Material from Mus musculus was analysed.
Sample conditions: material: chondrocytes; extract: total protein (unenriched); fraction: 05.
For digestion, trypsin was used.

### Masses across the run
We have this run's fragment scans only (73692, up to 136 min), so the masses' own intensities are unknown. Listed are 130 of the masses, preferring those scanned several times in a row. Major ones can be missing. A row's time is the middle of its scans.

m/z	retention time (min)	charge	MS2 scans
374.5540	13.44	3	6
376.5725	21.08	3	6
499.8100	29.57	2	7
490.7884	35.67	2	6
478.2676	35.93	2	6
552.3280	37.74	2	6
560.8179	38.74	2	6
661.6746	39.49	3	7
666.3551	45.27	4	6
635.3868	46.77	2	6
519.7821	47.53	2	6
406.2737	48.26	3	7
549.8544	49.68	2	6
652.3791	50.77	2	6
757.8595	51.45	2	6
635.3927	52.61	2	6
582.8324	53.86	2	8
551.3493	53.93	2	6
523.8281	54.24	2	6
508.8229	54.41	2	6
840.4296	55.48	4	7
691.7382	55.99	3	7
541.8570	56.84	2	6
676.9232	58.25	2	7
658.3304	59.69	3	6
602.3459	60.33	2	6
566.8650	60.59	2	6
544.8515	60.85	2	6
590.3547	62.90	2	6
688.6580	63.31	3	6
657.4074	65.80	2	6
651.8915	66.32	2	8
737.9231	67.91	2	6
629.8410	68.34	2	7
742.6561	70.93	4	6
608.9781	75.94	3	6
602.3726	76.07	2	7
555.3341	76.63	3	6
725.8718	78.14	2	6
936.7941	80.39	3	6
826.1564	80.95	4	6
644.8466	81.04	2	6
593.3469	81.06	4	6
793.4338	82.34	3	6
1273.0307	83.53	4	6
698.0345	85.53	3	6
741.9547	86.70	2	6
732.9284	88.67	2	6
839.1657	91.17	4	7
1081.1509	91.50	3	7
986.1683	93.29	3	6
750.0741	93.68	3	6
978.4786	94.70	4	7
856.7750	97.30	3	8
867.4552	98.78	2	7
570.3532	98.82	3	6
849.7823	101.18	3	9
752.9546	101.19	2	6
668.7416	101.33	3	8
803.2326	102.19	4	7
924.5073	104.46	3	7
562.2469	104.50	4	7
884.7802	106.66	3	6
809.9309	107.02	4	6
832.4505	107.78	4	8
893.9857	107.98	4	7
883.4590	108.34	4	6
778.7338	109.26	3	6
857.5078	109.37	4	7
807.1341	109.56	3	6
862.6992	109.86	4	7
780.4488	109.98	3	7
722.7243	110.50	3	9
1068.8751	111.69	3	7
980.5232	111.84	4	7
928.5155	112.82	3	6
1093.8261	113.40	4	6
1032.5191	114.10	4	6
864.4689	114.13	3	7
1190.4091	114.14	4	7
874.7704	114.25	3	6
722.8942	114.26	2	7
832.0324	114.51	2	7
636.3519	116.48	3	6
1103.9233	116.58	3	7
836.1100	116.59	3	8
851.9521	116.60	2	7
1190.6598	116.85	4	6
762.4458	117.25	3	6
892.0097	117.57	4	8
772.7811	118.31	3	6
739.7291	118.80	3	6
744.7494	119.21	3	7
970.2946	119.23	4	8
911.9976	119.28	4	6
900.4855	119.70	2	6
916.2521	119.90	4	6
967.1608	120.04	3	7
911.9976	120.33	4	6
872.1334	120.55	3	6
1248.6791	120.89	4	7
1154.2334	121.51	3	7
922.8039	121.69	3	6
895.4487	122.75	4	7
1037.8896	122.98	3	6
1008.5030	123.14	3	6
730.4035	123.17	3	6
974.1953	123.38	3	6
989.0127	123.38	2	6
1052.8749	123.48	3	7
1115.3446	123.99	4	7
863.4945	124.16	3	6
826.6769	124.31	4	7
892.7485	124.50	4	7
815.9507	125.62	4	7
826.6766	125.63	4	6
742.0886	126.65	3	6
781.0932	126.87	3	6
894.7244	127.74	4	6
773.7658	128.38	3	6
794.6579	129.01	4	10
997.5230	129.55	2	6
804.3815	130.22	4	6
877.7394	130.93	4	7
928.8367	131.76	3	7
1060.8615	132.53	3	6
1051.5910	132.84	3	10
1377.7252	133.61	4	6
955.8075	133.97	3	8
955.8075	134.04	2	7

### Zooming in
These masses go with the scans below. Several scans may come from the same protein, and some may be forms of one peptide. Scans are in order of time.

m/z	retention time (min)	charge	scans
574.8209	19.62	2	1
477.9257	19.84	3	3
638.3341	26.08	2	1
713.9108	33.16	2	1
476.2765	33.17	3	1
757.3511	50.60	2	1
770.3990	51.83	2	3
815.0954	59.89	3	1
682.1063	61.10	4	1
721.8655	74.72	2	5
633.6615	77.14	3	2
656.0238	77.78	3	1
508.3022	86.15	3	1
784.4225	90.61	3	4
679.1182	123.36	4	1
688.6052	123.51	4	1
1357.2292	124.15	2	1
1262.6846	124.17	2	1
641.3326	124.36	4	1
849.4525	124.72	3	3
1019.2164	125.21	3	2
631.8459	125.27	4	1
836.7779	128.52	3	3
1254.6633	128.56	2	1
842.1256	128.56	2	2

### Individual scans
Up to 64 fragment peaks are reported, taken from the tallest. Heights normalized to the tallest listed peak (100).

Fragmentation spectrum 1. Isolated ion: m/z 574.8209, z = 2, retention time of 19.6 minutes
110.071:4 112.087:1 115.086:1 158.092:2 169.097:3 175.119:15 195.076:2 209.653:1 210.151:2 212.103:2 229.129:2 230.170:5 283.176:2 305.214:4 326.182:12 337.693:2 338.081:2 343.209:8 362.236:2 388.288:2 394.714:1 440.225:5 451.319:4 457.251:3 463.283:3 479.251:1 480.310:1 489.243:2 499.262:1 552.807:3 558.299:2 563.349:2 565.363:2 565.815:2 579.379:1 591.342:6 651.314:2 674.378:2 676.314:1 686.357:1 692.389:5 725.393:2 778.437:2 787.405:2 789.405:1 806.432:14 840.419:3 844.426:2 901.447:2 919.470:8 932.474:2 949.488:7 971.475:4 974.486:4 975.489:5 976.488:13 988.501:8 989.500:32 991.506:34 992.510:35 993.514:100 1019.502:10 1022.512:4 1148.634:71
Fragment assignments:
112.09,imm. R-NH3
158.09,y1-NH3
175.12,y1
229.13,y4++
305.21,tag ion
326.18,y3-NH3
343.21,y3
362.24,b1
440.23,y4-NH3
457.25,y4
463.28,b2
558.30,y5
563.35,a3
565.82,prec-H2O++
591.34,b3
674.38,b4-H2O
686.36,y6
692.39,b4
778.44,a5
787.41,y7
789.41,b5-NH3
806.43,b5
1148.63,prec
Likeliest peptide: (tmtpro)-GTQTNPAR
Conf.: 0.99

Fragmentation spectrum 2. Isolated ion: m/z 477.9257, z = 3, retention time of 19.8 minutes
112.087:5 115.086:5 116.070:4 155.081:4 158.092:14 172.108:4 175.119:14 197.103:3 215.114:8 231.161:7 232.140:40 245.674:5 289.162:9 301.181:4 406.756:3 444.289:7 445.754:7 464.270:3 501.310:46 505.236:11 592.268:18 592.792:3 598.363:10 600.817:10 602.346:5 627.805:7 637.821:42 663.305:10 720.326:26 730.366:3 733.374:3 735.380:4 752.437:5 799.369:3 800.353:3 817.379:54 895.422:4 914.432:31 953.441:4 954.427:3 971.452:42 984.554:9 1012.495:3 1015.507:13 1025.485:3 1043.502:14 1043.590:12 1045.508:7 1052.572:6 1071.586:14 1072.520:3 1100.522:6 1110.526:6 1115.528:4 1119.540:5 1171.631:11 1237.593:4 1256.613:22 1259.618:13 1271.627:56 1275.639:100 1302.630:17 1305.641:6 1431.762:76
Fragment assignments:
112.09,imm. R-NH3
155.08,GP internal
158.09,y1-NH3
175.12,y1
215.11,y2-NH3
231.16,b1++
232.14,y2
464.27,b7++
501.31,b2-NH3
505.24,y5
592.27,y6
598.36,b3-NH3
600.82,b10++
663.31,y7
720.33,y8
752.44,b5-NH3
799.37,y9-H2O
800.35,y9-NH3
817.38,y9
914.43,y10
953.44,y11-H2O
954.43,y11-NH3
971.45,y11
984.55,b8
1043.59,a9
1071.59,b9
1431.76,prec
Likeliest peptide: (tmtpro)-RGPPGASGSEGR
Conf.: 0.99

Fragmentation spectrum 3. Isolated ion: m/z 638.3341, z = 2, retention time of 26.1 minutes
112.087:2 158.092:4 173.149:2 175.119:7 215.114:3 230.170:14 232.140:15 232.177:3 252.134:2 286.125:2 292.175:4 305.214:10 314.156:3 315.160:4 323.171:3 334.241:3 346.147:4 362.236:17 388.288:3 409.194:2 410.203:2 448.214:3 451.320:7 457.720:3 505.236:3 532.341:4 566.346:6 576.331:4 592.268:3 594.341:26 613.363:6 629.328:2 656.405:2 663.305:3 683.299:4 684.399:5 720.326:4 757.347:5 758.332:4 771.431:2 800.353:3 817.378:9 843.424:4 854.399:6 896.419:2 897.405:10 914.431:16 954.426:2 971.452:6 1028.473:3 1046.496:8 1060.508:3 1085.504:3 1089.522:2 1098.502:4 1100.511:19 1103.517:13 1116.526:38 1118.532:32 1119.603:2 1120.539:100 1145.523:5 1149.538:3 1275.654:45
Relative to scan 2, the neutral mass is about 156.10 Da lighter. The peaks in common include that scan's y1, y2, y5, y6, y7, y8, y9 and y10.
Fragment assignments:
112.09,imm. R-NH3
158.09,y1-NH3
175.12,y1
215.11,y2-NH3
232.14,y2
252.13,PPG internal
305.21,tag ion
323.17,PPGA internal
334.24,a1
362.24,b1
409.19,y9++
410.20,PPGAS internal
448.21,y4
457.72,y10++
505.24,y5
592.27,y6
613.36,b4
629.33,prec-H2O++
656.41,a5
663.31,y7
684.40,b5
720.33,y8
771.43,b6
800.35,y9-NH3
817.38,y9
896.42,y10-H2O
897.41,y10-NH3
914.43,y10
1275.65,prec
Likeliest peptide: (tmtpro)-GPPGASGSEGR
Conf.: 0.99

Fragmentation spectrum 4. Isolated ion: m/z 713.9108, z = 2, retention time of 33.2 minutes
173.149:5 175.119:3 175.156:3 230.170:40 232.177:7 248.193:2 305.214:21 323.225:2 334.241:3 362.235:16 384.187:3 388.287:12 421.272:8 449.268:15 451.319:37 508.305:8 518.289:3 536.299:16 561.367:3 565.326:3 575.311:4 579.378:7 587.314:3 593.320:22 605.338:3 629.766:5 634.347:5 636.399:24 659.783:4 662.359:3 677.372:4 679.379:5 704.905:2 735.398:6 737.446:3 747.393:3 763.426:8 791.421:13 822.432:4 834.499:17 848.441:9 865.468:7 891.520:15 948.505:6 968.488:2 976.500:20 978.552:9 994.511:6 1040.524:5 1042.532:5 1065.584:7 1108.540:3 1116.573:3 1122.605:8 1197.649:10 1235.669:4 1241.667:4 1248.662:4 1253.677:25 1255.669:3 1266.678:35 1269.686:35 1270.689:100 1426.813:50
Fragment assignments:
305.21,tag ion
334.24,a1
362.24,b1
384.19,PTGQ internal
421.27,a2
449.27,b2
451.32,y1
508.31,a3
518.29,b3-H2O
536.30,b3
561.37,y2-H2O
565.33,a4
575.31,b4-H2O
579.38,y2
593.32,b4
636.40,y3
704.91,prec-H2O++
737.45,y4
763.43,a6
791.42,b6
834.50,y5
848.44,b7
891.52,y6
948.51,a8
976.50,b8
978.55,y7
1065.58,y8
1426.81,prec
Likeliest peptide: (tmtpro)-GSSGPTGQK(tmtpro)
Conf.: 0.99

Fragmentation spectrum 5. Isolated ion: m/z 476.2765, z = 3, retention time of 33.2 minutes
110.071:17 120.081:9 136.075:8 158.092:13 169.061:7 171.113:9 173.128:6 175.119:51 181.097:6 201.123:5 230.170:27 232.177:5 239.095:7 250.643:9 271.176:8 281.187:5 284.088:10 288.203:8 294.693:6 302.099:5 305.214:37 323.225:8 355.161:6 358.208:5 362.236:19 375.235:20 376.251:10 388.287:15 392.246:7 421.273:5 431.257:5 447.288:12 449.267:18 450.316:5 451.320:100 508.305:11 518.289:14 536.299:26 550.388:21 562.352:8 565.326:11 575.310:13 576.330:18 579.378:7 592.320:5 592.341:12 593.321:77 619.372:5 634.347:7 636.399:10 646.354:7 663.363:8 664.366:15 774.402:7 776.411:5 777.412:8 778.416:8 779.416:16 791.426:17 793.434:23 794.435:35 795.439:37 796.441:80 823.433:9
The same neutral mass as scan 4, in a different charge state and at about the same time. Shared peaks include that scan's b1, b2, b3, b4, b6, y1, y2 and y3.
Fragment assignments:
305.21,tag ion
362.24,b1
421.27,a2
431.26,b2-H2O
449.27,b2
451.32,y1
508.31,a3
518.29,b3-H2O
536.30,b3
562.35,y2-NH3
565.33,a4
575.31,b4-H2O
579.38,y2
593.32,b4
619.37,y3-NH3
636.40,y3
791.43,b6
Likeliest peptide: (tmtpro)-GSSGPTGQK(tmtpro)
Conf.: 0.99

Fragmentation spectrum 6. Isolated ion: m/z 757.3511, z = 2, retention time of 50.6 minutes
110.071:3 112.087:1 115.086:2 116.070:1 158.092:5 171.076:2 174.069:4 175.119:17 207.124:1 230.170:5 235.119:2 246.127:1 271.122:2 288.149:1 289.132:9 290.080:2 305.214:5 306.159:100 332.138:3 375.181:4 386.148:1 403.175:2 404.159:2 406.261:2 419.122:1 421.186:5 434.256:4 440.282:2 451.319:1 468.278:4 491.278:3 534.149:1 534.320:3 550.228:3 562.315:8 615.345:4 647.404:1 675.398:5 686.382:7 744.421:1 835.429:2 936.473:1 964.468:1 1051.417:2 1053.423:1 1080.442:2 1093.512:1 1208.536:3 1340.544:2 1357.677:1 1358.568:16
Fragment assignments:
112.09,imm. R-NH3
158.09,y1-NH3
175.12,y1
288.15,y2-H2O
289.13,y2-NH3
290.08,C(cam)E internal
305.21,tag ion
306.16,y2
403.18,y3-H2O
404.16,y3-NH3
406.26,a1
419.12,C(cam)EE internal
421.19,y3
434.26,b1
491.28,b2
534.15,C(cam)EEN(deam) internal
534.32,a3
550.23,y4
562.32,b3
647.40,a4
675.40,b4
835.43,b5
936.47,a6
964.47,b6
1080.44,y9
1093.51,b7
1208.54,b8
Likeliest peptide: (tmtpro)-EGALC(cam)EEN(deam)MR
Conf.: 0.99

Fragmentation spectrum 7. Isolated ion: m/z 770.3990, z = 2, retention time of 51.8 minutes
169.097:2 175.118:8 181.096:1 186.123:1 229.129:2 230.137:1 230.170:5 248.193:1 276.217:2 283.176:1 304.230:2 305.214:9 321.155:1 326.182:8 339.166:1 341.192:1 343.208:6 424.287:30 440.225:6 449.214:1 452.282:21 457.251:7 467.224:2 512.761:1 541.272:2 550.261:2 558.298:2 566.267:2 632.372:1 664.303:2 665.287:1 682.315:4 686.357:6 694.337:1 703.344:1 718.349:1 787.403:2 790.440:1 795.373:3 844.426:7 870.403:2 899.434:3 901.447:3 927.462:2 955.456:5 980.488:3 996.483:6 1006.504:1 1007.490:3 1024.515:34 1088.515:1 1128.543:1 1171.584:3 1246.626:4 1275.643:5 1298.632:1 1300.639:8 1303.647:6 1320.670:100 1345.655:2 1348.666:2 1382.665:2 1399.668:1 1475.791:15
Compared with scan 1, the neutral mass is about 391.16 Da heavier. Recurring here: scan 1's y1, y3, y4, y5, y6 and y7.
Fragment assignments:
175.12,y1
229.13,y2-NH3
305.21,tag ion
326.18,y3-NH3
343.21,y3
424.29,a1
440.23,y4-NH3
452.28,b1
457.25,y4
541.27,y5-NH3
558.30,y5
632.37,b3-CH4SO
686.36,y6
787.40,y7
790.44,b5-CH4SO
844.43,y8
927.46,y9-CH4SO
1024.52,y10-CH4SO
1088.52,y10
Likeliest peptide: (tmtpro)-FPM(ox)GTQTNPAR
Conf.: 0.99

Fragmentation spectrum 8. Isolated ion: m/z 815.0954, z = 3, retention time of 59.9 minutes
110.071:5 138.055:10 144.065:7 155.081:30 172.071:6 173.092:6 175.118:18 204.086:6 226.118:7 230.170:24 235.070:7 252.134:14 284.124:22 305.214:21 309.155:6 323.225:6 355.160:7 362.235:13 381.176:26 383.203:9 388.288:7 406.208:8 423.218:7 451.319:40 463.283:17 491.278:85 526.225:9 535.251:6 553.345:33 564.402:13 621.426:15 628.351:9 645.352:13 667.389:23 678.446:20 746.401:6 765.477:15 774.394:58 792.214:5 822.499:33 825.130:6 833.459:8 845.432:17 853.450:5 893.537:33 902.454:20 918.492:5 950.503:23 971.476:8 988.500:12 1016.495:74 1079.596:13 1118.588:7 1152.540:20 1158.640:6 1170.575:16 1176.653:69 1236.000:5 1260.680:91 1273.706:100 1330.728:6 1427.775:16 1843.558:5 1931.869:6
Fragment assignments:
155.08,PG internal
172.07,GN internal
252.13,PGP internal
284.12,EPG internal
305.21,tag ion
309.16,GPPG internal
355.16,PGEA internal
362.24,b1
381.18,PPGE internal
406.21,PGPPG internal
451.32,y1
463.28,a2
491.28,b2
526.23,PGEAGN internal
535.25,PGPPGE internal
564.40,y2
621.43,y3
628.35,y11-H2O++
645.35,b4
678.45,y4
746.40,a5
765.48,y5
774.39,b5
822.50,y6
845.43,b6
893.54,y7
902.45,b7
988.50,a8
1016.50,b8
1079.60,y9
1158.64,y10-H2O
1170.58,b10
1176.65,y10
1273.71,y11
1330.73,y12
1427.78,y13
Likeliest peptide: (tmtpro)-GEPGEAGNPGPPGEAGSGGLK(tmtpro)
Conf.: 0.99

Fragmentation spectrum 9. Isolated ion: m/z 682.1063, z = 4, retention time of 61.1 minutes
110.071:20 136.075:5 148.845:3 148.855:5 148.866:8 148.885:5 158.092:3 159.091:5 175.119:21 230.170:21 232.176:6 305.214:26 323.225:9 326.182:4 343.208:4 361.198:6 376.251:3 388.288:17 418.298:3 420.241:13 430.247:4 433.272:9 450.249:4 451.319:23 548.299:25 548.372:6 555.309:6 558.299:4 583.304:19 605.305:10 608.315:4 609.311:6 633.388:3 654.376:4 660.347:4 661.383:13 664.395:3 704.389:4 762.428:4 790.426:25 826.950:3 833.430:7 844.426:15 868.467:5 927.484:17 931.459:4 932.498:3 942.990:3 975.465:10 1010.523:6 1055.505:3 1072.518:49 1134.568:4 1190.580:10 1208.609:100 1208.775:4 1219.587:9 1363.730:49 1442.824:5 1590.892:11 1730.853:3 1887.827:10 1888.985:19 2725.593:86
Against scan 7, the neutral mass is about 1185.61 Da heavier. Shared peaks include scan 7's y1, y3, y5 and y8.
Fragment assignments:
110.07,imm. H
158.09,y1-NH3
175.12,y1
305.21,tag ion
326.18,y3-NH3
343.21,y3
433.27,b1
548.30,b2
558.30,y5
633.39,a3
661.38,b3
762.43,a4
790.43,b4
844.43,y8
927.48,b5
932.50,b10-H2O++
975.47,y9
1010.52,b6-CH4SO
1072.52,y10
1219.59,y11
1442.82,b7-CH4SO
Likeliest peptide: (tmtpro)-QDIEHM(ox)K(tmtpro)FPMGTQTNPAR
Conf.: 0.99

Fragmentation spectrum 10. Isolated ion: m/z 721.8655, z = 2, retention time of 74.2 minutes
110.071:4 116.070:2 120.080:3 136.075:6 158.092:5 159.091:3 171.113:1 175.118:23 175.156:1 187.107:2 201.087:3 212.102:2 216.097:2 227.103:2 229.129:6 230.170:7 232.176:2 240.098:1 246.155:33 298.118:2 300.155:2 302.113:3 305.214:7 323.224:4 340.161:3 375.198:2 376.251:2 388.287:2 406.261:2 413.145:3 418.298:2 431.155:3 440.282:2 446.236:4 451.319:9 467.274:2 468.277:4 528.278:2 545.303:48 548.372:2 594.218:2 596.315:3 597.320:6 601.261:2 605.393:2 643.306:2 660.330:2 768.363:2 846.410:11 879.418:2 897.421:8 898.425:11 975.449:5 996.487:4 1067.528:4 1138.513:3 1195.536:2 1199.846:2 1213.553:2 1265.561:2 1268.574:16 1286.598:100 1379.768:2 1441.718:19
Fragment assignments:
136.08,imm. Y
158.09,y1-NH3
159.09,imm. W
171.11,VA internal
175.12,y1
201.09,AE internal
229.13,y2-NH3
246.16,y2
300.16,VAE internal
302.11,WD internal
305.21,tag ion
375.20,y3
413.15,EWD-H2O internal
431.16,EWD internal
440.28,a1
446.24,y4
468.28,b1
528.28,y5-NH3
545.30,y5
597.32,b2
643.31,y6-NH3
660.33,y6
846.41,y7
898.43,b4
975.45,y8
Likeliest peptide: (tmtpro)-YEWDVAEAR
Conf.: 0.99

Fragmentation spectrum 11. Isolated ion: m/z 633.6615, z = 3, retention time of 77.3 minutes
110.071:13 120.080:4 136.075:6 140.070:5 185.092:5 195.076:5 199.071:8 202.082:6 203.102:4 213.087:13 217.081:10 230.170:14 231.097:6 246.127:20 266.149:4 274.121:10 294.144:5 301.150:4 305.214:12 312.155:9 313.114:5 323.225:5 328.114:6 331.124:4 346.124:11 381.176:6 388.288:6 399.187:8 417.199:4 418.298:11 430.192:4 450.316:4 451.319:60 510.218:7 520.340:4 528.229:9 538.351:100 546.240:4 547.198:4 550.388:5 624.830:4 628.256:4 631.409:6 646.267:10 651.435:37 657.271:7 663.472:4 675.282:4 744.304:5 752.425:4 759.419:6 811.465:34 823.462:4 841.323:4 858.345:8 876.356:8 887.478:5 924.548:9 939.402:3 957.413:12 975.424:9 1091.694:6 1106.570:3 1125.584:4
Fragment assignments:
199.07,SE-H2O internal
202.08,SN internal
203.10,a2
213.09,b2-H2O
217.08,SE internal
231.10,b2
246.13,LC(cam)-CO internal
274.12,LC(cam) internal
301.15,SNV internal
305.21,tag ion
312.16,b3-H2O
313.11,ESN-H2O internal
328.11,SEE-H2O internal
331.12,ESN internal
346.12,SEE internal
399.19,b4-H2O
417.20,b4
430.19,ESNV internal
451.32,y1
520.34,y2-H2O
528.23,b5-H2O
538.35,y2
546.24,b5
651.44,y3
657.27,b6-H2O
675.28,b6
744.30,b7-H2O
811.47,y4
858.35,b8-H2O
876.36,b8
924.55,y5
957.41,b9-H2O
975.42,b9
Likeliest peptide: ETVSEESNVLC(cam)LSK(tmtpro)
Conf.: 0.99

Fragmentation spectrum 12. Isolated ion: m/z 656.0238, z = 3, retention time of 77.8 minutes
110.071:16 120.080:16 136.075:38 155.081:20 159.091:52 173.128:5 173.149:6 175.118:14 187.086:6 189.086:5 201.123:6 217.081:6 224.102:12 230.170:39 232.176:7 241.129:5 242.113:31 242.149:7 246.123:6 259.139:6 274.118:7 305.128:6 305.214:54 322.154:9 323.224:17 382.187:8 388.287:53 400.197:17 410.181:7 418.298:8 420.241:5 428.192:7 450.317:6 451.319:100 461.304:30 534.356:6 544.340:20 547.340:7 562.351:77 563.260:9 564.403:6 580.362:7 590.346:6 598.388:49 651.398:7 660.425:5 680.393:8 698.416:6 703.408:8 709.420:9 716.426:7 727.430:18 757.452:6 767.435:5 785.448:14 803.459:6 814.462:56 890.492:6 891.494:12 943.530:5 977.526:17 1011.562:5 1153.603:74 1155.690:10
Fragment assignments:
120.08,imm. F
136.08,imm. Y
155.08,PG internal
159.09,imm. W
189.09,SE-CO internal
217.08,SE internal
224.10,PGS-H2O internal
242.11,PGS internal
246.12,SW-CO internal
274.12,SW internal
305.21,tag ion
428.19,PGSW internal
451.32,y1
534.36,a2
544.34,b2-H2O
562.35,b2
598.39,y2
698.42,b4-H2O
709.42,y3-H2O
716.43,b4
727.43,y3
785.45,b5-H2O
803.46,b5
814.46,y4
977.53,y5
Likeliest peptide: EK(tmtpro)PGSWYSEFK(tmtpro)
Conf.: 0.99

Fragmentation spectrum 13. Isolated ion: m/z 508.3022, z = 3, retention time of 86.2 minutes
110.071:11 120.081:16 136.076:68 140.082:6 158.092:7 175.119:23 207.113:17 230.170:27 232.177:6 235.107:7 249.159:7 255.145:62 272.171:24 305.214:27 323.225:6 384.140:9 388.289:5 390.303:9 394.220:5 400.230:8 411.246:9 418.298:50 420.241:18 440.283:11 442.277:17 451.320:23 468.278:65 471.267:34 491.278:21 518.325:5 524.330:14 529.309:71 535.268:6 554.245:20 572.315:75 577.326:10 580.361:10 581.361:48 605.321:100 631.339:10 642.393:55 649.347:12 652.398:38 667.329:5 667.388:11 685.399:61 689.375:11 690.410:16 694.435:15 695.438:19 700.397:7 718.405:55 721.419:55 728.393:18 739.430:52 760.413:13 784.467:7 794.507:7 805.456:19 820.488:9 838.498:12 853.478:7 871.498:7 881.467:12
Fragment assignments:
136.08,imm. Y
158.09,y1-NH3
175.12,y1
207.11,YA-CO internal
235.11,YA internal
255.15,y2-NH3
272.17,y2
305.21,tag ion
390.30,a1
400.23,y3
418.30,b1
471.27,y4
572.32,y5
581.36,b2
652.40,b3
667.39,y6-H2O
685.40,y6
721.42,b4-H2O
739.43,b4
784.47,y7
820.49,b5-H2O
838.50,b5
871.50,y8
Likeliest peptide: (tmtpro)-LYASVLTAQPR
Conf.: 0.99

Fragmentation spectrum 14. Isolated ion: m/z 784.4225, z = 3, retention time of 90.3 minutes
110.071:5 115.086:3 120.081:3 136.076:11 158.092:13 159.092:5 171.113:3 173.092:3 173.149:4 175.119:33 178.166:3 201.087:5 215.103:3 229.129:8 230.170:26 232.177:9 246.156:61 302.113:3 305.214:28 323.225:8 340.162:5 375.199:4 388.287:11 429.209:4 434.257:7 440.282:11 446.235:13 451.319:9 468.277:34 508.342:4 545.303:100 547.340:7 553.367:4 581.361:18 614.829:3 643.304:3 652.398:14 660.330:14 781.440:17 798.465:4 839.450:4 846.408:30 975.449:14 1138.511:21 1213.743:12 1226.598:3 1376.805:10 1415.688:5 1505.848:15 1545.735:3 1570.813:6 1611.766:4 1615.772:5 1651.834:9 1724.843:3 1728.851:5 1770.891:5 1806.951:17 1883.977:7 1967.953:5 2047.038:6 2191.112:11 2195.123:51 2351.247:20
Against scan 10, this peptide measures about 908.53 Da heavier. The peaks in common include that scan's y1, y2, y3, y4, y5, y6, y7 and y8. Shifted by that mass: scan 10's b2 to 1505.85 (b7 here), b4 to 1806.95 (b9 here).
Fragment assignments:
136.08,imm. Y
158.09,y1-NH3
159.09,imm. W
171.11,VA internal
173.09,AE-CO internal
175.12,y1
201.09,AE internal
215.10,DV internal
229.13,y2-NH3
246.16,y2
302.11,WD internal
305.21,tag ion
375.20,y3
429.21,y4-NH3
440.28,a1
446.24,y4
468.28,b1
545.30,y5
553.37,a2
581.36,b2
643.30,y6-NH3
652.40,b3
660.33,y6
781.44,b4
846.41,y7
975.45,y8
1138.51,y9
1213.74,b5
1376.81,b6
1505.85,b7
1570.81,y10
1770.89,y12
1806.95,b9
1883.98,y13
2351.25,prec
Likeliest peptide: (tmtpro)-YLAEK(tmtpro)YEWDVAEAR
Conf.: 0.99

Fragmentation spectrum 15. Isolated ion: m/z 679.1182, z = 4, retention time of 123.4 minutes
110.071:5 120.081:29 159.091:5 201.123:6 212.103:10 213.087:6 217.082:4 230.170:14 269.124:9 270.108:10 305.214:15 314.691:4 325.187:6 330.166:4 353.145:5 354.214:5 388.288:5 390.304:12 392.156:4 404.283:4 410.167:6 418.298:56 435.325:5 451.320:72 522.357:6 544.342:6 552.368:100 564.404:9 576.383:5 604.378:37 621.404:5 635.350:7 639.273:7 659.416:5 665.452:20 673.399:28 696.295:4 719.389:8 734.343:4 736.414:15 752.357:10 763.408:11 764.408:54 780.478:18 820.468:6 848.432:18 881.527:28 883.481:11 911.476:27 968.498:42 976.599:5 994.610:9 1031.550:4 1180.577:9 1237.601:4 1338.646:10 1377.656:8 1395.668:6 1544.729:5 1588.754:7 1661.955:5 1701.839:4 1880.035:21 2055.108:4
Fragment assignments:
120.08,imm. F
159.09,imm. W
212.10,PN internal
213.09,PD internal
217.08,TD internal
269.12,GPN internal
270.11,GPD internal
305.21,tag ion
325.19,PNI internal
330.17,LTD internal
390.30,a1
418.30,b1
451.32,y1
552.37,y2
576.38,a2
604.38,b2
665.45,y3
736.41,a3
764.41,b3
780.48,y4
881.53,y5
883.48,a4
911.48,b4
968.50,b5
976.60,y6-H2O
994.61,y6
1180.58,b7
1237.60,b8
1338.65,b9
1377.66,b10-H2O
1395.67,b10
1588.75,b12-H2O
1701.84,b13-H2O
Likeliest peptide: (tmtpro)-IWC(cam)FGPDGTGPNILTDITK(tmtpro)
Conf.: 0.99

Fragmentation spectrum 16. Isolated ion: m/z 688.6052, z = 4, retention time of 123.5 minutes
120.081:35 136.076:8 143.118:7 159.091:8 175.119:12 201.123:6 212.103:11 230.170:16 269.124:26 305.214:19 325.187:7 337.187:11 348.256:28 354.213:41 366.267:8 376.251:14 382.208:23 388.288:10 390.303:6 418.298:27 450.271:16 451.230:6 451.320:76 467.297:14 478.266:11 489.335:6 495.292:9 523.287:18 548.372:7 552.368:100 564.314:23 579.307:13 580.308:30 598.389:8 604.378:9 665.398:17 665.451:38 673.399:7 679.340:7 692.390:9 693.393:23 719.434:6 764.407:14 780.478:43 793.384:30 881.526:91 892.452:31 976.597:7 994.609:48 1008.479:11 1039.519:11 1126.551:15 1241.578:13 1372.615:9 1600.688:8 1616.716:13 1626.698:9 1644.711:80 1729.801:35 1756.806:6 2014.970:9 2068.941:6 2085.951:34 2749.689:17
Against scan 15, this peptide measures about 37.95 Da heavier. The peaks in common include scan 15's b2, b3, y1, y2, y3, y4, y5 and y6.
Fragment assignments:
120.08,imm. F
159.09,imm. W
212.10,PN internal
269.12,GPN internal
305.21,tag ion
325.19,PNI internal
382.21,GPNI internal
390.30,a1
418.30,b1
451.32,y1
552.37,y2
604.38,b2
665.45,y3
764.41,b3
780.48,y4
881.53,y5
892.45,y14++
976.60,y6-H2O
994.61,y6
1616.72,a12
1626.70,b12-H2O
1644.71,b12
2068.94,b16-H2O
Likeliest peptide: (tmtpro)-IWC(cam)FGPDGTGPNILTDITK(tmtpro) with a calcium ion in place of two protons (+37.947 Da); the site is not settled
Conf.: 0.90

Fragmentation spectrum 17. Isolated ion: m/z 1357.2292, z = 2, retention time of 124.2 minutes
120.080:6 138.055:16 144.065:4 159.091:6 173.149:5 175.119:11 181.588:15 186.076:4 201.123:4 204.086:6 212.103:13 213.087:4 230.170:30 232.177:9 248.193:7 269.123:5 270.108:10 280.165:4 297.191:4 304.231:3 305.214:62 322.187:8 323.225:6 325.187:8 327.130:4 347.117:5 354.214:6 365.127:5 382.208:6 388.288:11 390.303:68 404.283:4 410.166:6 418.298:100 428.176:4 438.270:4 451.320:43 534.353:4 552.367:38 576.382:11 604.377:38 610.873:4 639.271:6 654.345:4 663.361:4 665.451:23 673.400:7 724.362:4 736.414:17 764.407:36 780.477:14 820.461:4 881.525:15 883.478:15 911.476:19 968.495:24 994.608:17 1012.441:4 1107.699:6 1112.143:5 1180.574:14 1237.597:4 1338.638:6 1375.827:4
Same neutral mass as scan 15, in a different charge state. The peaks in common include scan 15's b8, b9, y1, y2, y3, y4, y5 and y6.
Fragment assignments:
120.08,imm. F
159.09,imm. W
212.10,PN internal
213.09,PD internal
269.12,GPN internal
270.11,GPD internal
305.21,tag ion
325.19,PNI internal
327.13,GPDG internal
347.12,WC(cam) internal
365.13,C(cam)FG internal
382.21,GPNI internal
390.30,a1
418.30,b1
428.18,PDGTG internal
438.27,PNIL internal
451.32,y1
534.35,y2-H2O
552.37,y2
576.38,a2
604.38,b2
654.35,PNILTD internal
665.45,y3
736.41,a3
764.41,b3
780.48,y4
881.53,y5
883.48,a4
911.48,b4
968.50,b5
994.61,y6
1107.70,y7
1180.57,b7
1237.60,b8
1338.64,b9
Likeliest peptide: (tmtpro)-IWC(cam)FGPDGTGPNILTDITK(tmtpro)
Conf.: 0.99

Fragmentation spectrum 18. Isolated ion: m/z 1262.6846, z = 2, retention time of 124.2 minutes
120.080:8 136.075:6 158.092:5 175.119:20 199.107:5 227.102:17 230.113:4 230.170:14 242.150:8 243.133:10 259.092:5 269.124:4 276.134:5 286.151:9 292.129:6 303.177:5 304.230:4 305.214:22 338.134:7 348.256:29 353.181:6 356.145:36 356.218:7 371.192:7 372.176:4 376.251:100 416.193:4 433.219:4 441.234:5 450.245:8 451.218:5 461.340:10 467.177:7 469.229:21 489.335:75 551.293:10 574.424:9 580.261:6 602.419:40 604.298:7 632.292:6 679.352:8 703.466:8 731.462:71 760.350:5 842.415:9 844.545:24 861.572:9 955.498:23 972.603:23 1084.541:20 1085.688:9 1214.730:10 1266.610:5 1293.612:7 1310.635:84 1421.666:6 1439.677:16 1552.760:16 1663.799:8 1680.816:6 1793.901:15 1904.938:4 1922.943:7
Fragment assignments:
120.08,imm. F
136.08,imm. Y
158.09,y1-NH3
175.12,y1
199.11,EP-CO internal
227.10,EP internal
230.11,QT internal
242.15,LQ internal
243.13,LE internal
259.09,EE internal
276.13,FQ internal
286.15,y2-NH3
292.13,YQ internal
303.18,y2
305.21,tag ion
338.13,EPE-H2O internal
348.26,a1
353.18,ELQ-H2O internal
356.15,EPE internal
356.22,LLE internal
371.19,ELQ internal
372.18,EEL internal
376.25,b1
433.22,y3-NH3
450.25,y3
461.34,a2
469.23,LEPE internal
489.34,b2
551.29,y4
574.42,a3
602.42,b3
632.29,PEELY internal
679.35,y5
703.47,a4
731.46,b4
760.35,PEELYQ internal
842.42,y6
844.55,b5
955.50,y7
972.60,b6
1084.54,y8
1085.69,b7
1214.73,b8
1293.61,y10-NH3
1310.64,y10
1421.67,y11-H2O
1439.68,y11
1552.76,y12
1663.80,y13-NH3
1680.82,y13
1793.90,y14
1904.94,y15-H2O
1922.94,y15
Likeliest peptide: (tmtpro)-ALLELQLEPEELYQTFQR
Conf.: 0.50
Close rivals: (tmtpro)-ALLELQLEPEEIYQTFQR (0.50)

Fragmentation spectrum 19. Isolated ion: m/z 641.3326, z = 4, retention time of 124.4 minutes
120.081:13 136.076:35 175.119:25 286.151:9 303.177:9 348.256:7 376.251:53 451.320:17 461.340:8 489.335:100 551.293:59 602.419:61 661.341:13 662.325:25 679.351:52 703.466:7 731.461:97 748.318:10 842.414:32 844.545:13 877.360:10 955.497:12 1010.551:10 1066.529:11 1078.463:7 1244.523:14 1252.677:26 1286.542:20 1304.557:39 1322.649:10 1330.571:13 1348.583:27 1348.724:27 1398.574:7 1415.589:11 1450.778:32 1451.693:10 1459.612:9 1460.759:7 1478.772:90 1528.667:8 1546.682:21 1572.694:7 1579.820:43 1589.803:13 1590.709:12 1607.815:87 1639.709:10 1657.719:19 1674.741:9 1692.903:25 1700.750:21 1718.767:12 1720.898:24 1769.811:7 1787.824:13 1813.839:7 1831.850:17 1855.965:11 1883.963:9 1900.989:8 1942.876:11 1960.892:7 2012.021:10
Fragment assignments:
120.08,imm. F
136.08,imm. Y
175.12,y1
286.15,y2-NH3
303.18,y2
348.26,a1
376.25,b1
461.34,a2
489.34,b2
551.29,y4
602.42,b3
661.34,y5-H2O
662.33,y5-NH3
679.35,y5
703.47,a4
731.46,b4
842.41,y6
844.55,b5
955.50,y7
1066.53,y8-H2O
1252.68,b8
1450.78,a10
1459.61,y11-H2O
1460.76,b10-H2O
1478.77,b10
1572.69,y12-H2O
1579.82,a11
1589.80,b11-H2O
1590.71,y12
1607.82,b11
1692.90,a12
1700.75,y13-H2O
1718.77,y13
1720.90,b12
1813.84,y14-H2O
1831.85,y14
1855.97,a13
1883.96,b13
1942.88,y15-H2O
1960.89,y15
2012.02,b14
Likeliest peptide: (tmtpro)-ALLELQLEPEELYQTFQR, carrying a calcium ion in place of two protons (+37.947 Da) at an undetermined site
Conf.: 0.45
Close rivals: (tmtpro)-ALLELQLEPEEIYQTFQR, carrying a calcium ion in place of two protons (+37.947 Da) at an undetermined site (0.45)

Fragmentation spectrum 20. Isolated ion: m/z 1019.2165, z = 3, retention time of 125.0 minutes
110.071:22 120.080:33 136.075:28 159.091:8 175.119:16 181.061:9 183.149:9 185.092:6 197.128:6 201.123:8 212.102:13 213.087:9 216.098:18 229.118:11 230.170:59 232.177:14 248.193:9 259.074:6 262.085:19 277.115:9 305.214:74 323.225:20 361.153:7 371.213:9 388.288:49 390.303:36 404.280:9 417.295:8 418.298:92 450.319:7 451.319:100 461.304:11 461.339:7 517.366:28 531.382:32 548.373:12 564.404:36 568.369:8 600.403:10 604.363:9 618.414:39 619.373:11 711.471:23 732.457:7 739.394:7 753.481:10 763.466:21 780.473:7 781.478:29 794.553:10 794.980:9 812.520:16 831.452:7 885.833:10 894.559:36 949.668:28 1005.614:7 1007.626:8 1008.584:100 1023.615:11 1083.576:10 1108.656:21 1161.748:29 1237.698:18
Fragment assignments:
120.08,imm. F
136.08,imm. Y
201.12,LS internal
229.12,LD internal
262.09,NM(ox) internal
305.21,tag ion
361.15,NM(ox)V internal
390.30,a1
418.30,b1
451.32,y1
531.38,b2
564.40,y2
600.40,b3-H2O
618.41,b3
711.47,y3
753.48,a4
763.47,b4-H2O
781.48,b4
812.52,y4
894.56,b5
1023.62,y6-CH4SO
1108.66,b7
1237.70,b8
Likeliest peptide: (tmtpro)-LLSYLDVEGNSINM(ox)VQM(ox)TFLK(tmtpro)
Conf.: 0.99

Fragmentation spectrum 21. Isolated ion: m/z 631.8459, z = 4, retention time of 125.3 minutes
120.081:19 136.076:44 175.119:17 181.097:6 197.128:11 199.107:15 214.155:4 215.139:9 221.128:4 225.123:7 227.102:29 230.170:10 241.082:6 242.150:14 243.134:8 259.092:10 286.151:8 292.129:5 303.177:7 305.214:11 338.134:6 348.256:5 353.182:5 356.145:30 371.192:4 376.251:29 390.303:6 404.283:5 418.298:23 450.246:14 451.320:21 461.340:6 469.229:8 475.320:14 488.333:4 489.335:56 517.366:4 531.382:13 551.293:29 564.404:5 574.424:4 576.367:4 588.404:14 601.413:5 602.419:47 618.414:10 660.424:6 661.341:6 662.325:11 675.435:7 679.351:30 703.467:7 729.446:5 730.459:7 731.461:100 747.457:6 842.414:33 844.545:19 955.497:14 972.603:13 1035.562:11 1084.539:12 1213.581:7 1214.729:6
Fragment assignments:
120.08,imm. F
136.08,imm. Y
175.12,y1
199.11,EP-CO internal
214.16,LQ-CO internal
215.14,LE-CO internal
225.12,LE-H2O internal
227.10,EP internal
241.08,EE-H2O internal
242.15,LQ internal
243.13,LE internal
259.09,EE internal
286.15,y2-NH3
292.13,YQ internal
303.18,y2
305.21,tag ion
338.13,EPE-H2O internal
348.26,a1
353.18,ELQ-H2O internal
356.15,EPE internal
371.19,ELQ internal
376.25,b1
450.25,y3
461.34,a2
469.23,LEPE internal
489.34,b2
551.29,y4
574.42,a3
602.42,b3
661.34,y5-H2O
662.33,y5-NH3
679.35,y5
703.47,a4
731.46,b4
842.41,y6
844.55,b5
955.50,y7
972.60,b6
1084.54,y8
1213.58,y9
1214.73,b8
Likeliest peptide: (tmtpro)-ALLELQLEPEELYQTFQR
Conf.: 0.50
Close rivals: (tmtpro)-ALLELQLEPEEIYQTFQR (0.50)

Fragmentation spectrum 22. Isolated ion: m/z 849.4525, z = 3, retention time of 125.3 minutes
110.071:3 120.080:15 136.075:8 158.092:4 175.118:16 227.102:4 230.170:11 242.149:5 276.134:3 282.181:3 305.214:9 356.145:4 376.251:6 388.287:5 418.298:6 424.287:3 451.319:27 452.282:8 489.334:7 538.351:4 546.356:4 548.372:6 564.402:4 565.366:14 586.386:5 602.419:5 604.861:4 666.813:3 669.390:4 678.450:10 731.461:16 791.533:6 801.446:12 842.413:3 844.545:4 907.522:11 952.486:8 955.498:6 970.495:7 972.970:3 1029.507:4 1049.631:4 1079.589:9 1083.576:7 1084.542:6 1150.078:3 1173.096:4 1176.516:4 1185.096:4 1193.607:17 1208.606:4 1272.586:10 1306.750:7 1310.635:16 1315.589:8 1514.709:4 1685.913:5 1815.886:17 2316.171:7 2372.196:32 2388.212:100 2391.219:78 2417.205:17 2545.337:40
Fragment assignments:
120.08,imm. F
136.08,imm. Y
158.09,y1-NH3
175.12,y1
305.21,tag ion
356.15,PEE internal
376.25,b1
489.33,b2
602.42,b3
731.46,b4
842.41,y6
844.55,b5
955.50,y7
972.97,y15++
1029.51,y16++
1084.54,y8
1310.64,y10
1815.89,y14
Likeliest peptide: (tmtpro)-ALLELQLEPEELYQTFQR, carrying a sodium ion in place of a proton (+21.982 Da) at an undetermined site
Conf.: 0.45
Close rivals: (tmtpro)-ALLELQLEPEEIYQTFQR with a sodium ion in place of a proton (+21.982 Da) (unlocalised) (0.45)

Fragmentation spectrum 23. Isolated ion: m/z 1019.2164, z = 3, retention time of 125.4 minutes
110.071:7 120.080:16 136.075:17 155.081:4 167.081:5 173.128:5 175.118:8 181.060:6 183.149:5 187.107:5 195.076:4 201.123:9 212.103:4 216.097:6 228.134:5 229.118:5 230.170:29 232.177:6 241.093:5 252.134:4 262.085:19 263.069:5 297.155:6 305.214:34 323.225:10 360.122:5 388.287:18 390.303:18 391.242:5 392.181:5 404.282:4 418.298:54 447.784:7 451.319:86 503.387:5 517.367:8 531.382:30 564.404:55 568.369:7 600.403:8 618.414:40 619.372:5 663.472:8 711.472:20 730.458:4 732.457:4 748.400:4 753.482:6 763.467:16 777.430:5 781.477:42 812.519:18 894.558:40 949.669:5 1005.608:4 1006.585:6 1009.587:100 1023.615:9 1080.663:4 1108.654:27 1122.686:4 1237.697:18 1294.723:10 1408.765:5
The same precursor as scan 20 and at about the same time. Shared peaks include that scan's b4, b5, b7, b8, y1, y2, y3 and y4.
Fragment assignments:
120.08,imm. F
136.08,imm. Y
173.13,LS-CO internal
201.12,LS internal
228.13,IN internal
229.12,LD internal
262.09,NM(ox) internal
305.21,tag ion
390.30,a1
392.18,YLD internal
418.30,b1
451.32,y1
503.39,a2
531.38,b2
564.40,y2
600.40,b3-H2O
618.41,b3
711.47,y3
753.48,a4
763.47,b4-H2O
781.48,b4
812.52,y4
894.56,b5
1009.59,b6
1023.62,y6-CH4SO
1080.66,a7
1108.65,b7
1122.69,y7-CH4SO
1237.70,b8
1294.72,b9
1408.77,b10
Likeliest peptide: (tmtpro)-LLSYLDVEGNSINM(ox)VQM(ox)TFLK(tmtpro)
Conf.: 0.99

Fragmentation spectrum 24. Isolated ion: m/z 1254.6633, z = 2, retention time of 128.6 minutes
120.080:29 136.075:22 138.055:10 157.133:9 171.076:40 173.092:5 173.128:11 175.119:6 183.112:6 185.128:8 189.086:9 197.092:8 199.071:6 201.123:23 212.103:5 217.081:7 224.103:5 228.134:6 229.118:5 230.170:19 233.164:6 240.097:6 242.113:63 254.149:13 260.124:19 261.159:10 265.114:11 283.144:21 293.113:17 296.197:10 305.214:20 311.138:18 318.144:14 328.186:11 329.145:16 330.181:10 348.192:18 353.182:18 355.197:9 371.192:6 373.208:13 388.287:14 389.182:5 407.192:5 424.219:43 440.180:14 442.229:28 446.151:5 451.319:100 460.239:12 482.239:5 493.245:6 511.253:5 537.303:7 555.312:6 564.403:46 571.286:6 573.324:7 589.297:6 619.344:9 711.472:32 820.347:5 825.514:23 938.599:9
Fragment assignments:
120.08,imm. F
136.08,imm. Y
157.13,AI-CO internal
171.08,b2-H2O
173.09,TA internal
173.13,IS-CO internal
183.11,IS-H2O internal
185.13,AI internal
189.09,b2
199.07,SE-H2O internal
201.12,IS internal
217.08,SE internal
228.13,LN internal
229.12,DL internal
233.16,LF-CO internal
242.11,b3-H2O
260.12,b3
261.16,LF internal
283.14,FY-CO internal
293.11,YE internal
305.21,tag ion
311.14,FY internal
330.18,SLF-H2O internal
348.19,SLF internal
355.20,b4-H2O
373.21,b4
440.18,FYE internal
442.23,b5-H2O
446.15,SEND internal
451.32,y1
460.24,b5
511.25,SLFY internal
555.31,b6-H2O
564.40,y2
573.32,b6
711.47,y3
825.51,y4
938.60,y5
Likeliest peptide: STAISLFYELSENDLNFIK(tmtpro)
Conf.: 0.98

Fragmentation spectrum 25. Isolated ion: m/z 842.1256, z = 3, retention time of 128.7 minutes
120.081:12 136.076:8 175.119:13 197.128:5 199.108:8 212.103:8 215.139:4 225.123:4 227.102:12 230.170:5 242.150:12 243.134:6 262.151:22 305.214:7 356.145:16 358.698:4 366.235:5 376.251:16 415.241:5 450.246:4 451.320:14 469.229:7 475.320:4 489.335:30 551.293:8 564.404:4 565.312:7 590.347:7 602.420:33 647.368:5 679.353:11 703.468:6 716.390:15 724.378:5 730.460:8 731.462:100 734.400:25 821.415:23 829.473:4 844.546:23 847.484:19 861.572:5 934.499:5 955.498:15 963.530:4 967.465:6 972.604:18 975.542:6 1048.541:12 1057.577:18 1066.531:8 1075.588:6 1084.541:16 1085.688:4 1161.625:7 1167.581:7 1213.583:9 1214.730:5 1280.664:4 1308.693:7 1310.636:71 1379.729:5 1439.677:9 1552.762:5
Fragment assignments:
120.08,imm. F
136.08,imm. Y
175.12,y1
199.11,EP-CO internal
215.14,LE-CO internal
225.12,LE-H2O internal
227.10,EP internal
242.15,LQ internal
243.13,LE internal
305.21,tag ion
356.15,EPE internal
376.25,b1
450.25,y3
469.23,LEPE internal
489.34,b2
551.29,y4
602.42,b3
679.35,y5
703.47,a4
731.46,b4
844.55,b5
955.50,y7
972.60,b6
1066.53,y8-H2O
1084.54,y8
1085.69,b7
1213.58,y9
1214.73,b8
1310.64,y10
1439.68,y11
1552.76,y12
Likeliest peptide: (tmtpro)-ALLELQLEPEELYQTFQR
Conf.: 0.50
Close rivals: (tmtpro)-ALLELQLEPEEIYQTFQR (0.50)
Likely also present: (tmtpro)-GLDGSLQTAAFLNLPSLFDSR, charge 3, m/z 842.79; its peaks: y2 262.15, b2 475.32, b3 590.35, b4 647.37, b5 734.40, y7 821.42, b6 847.48, y8 934.50, b7 975.54, y9 1048.54, y10 1161.63, y11 1308.69, y12 1379.73

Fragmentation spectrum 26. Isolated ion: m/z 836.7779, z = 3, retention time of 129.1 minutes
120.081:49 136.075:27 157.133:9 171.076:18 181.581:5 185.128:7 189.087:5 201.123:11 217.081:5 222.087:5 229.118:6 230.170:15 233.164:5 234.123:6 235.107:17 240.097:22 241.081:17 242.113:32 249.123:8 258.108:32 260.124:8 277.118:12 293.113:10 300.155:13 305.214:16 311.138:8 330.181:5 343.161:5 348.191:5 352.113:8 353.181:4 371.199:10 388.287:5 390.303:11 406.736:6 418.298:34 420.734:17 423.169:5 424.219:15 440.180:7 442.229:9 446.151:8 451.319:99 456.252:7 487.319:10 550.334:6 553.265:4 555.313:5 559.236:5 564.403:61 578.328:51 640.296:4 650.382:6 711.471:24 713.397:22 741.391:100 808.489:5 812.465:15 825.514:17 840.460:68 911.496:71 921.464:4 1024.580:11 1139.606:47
The same neutral mass as scan 24, at another charge. Shared peaks include that scan's b2, b3, y1, y2, y3 and y4.
Fragment assignments:
120.08,imm. F
136.08,imm. Y
171.08,b2-H2O
189.09,b2
242.11,b3-H2O
260.12,b3
305.21,tag ion
330.18,SLF-H2O internal
343.16,NDL internal
348.19,SLF internal
440.18,FYE internal
442.23,b5-H2O
446.15,SEND internal
451.32,y1
553.27,LFYE internal
555.31,b6-H2O
564.40,y2
711.47,y3
808.49,y4-NH3
825.51,y4
Likeliest peptide: STAISLFYELSENDLNFIK(tmtpro)
Conf.: 0.90

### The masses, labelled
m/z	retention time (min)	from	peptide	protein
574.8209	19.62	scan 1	(tmtpro)-GTQTNPAR	Col11a1
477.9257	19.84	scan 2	(tmtpro)-RGPPGASGSEGR	Col11a1
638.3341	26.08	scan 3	(tmtpro)-GPPGASGSEGR	Col11a1
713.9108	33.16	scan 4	(tmtpro)-GSSGPTGQK(tmtpro)	Col11a1
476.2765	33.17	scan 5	(tmtpro)-GSSGPTGQK(tmtpro)	Col11a1
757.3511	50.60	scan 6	(tmtpro)-EGALC(cam)EEN(deam)MR	Eef2
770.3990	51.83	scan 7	(tmtpro)-FPM(ox)GTQTNPAR	Col11a1
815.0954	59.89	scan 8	(tmtpro)-GEPGEAGNPGPPGEAGSGGLK(tmtpro)	Col11a1
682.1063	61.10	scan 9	(tmtpro)-QDIEHM(ox)K(tmtpro)FPMGTQTNPAR	Col11a1
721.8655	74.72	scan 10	(tmtpro)-YEWDVAEAR	Eef2
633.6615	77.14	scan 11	ETVSEESNVLC(cam)LSK(tmtpro)	Eef2
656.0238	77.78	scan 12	EK(tmtpro)PGSWYSEFK(tmtpro)	Col11a1
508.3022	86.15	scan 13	(tmtpro)-LYASVLTAQPR	Eef2
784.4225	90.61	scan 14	(tmtpro)-YLAEK(tmtpro)YEWDVAEAR	Eef2
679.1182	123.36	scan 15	(tmtpro)-IWC(cam)FGPDGTGPNILTDITK(tmtpro)	Eef2
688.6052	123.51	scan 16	(tmtpro)-IWC(cam)FGPDGTGPNILTDITK(tmtpro) + a calcium ion in place of two protons (+37.947 Da) (site open)	Eef2
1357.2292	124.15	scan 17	(tmtpro)-IWC(cam)FGPDGTGPNILTDITK(tmtpro)	Eef2
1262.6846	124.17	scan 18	(tmtpro)-ALLELQLEPEELYQTFQR (I or L uncertain)	Eef2
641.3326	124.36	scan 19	(tmtpro)-ALLELQLEPEELYQTFQR plus a calcium ion in place of two protons (+37.947 Da), site not determined (I or L uncertain)	Eef2
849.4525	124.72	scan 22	(tmtpro)-ALLELQLEPEELYQTFQR and a sodium ion in place of a proton (+21.982 Da), position not fixed by the fragments (I or L uncertain)	Eef2
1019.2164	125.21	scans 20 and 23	(tmtpro)-LLSYLDVEGNSINM(ox)VQM(ox)TFLK(tmtpro)	Col11a1
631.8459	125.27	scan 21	(tmtpro)-ALLELQLEPEELYQTFQR (I or L uncertain)	Eef2
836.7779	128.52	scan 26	STAISLFYELSENDLNFIK(tmtpro)	Eef2
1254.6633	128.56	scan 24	STAISLFYELSENDLNFIK(tmtpro)	Eef2
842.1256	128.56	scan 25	(tmtpro)-ALLELQLEPEELYQTFQR (I or L uncertain)	Eef2

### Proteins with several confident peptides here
- Scans 1, 2, 3, 4, 5, 7, 8, 9, 12, 20 and 23: 9 peptides of Collagen alpha-1(XI) chain (Col11a1, Q61245). These scans cover residues 1253-1273, 1360-1371, 1514-1522, 1586-1603, 1664-1674 and 1678-1698 of its 1804 residues.
- Scans 6, 10, 11, 13, 14, 15, 16, 17, 18, 19, 21, 22, 24, 25 and 26: 8 peptides of Elongation factor 2 (Eef2, P58252). These scans cover residues 72-90, 163-180, 581-594, 634-647, 649-667, 689-698 and 729-739 of its 858 residues.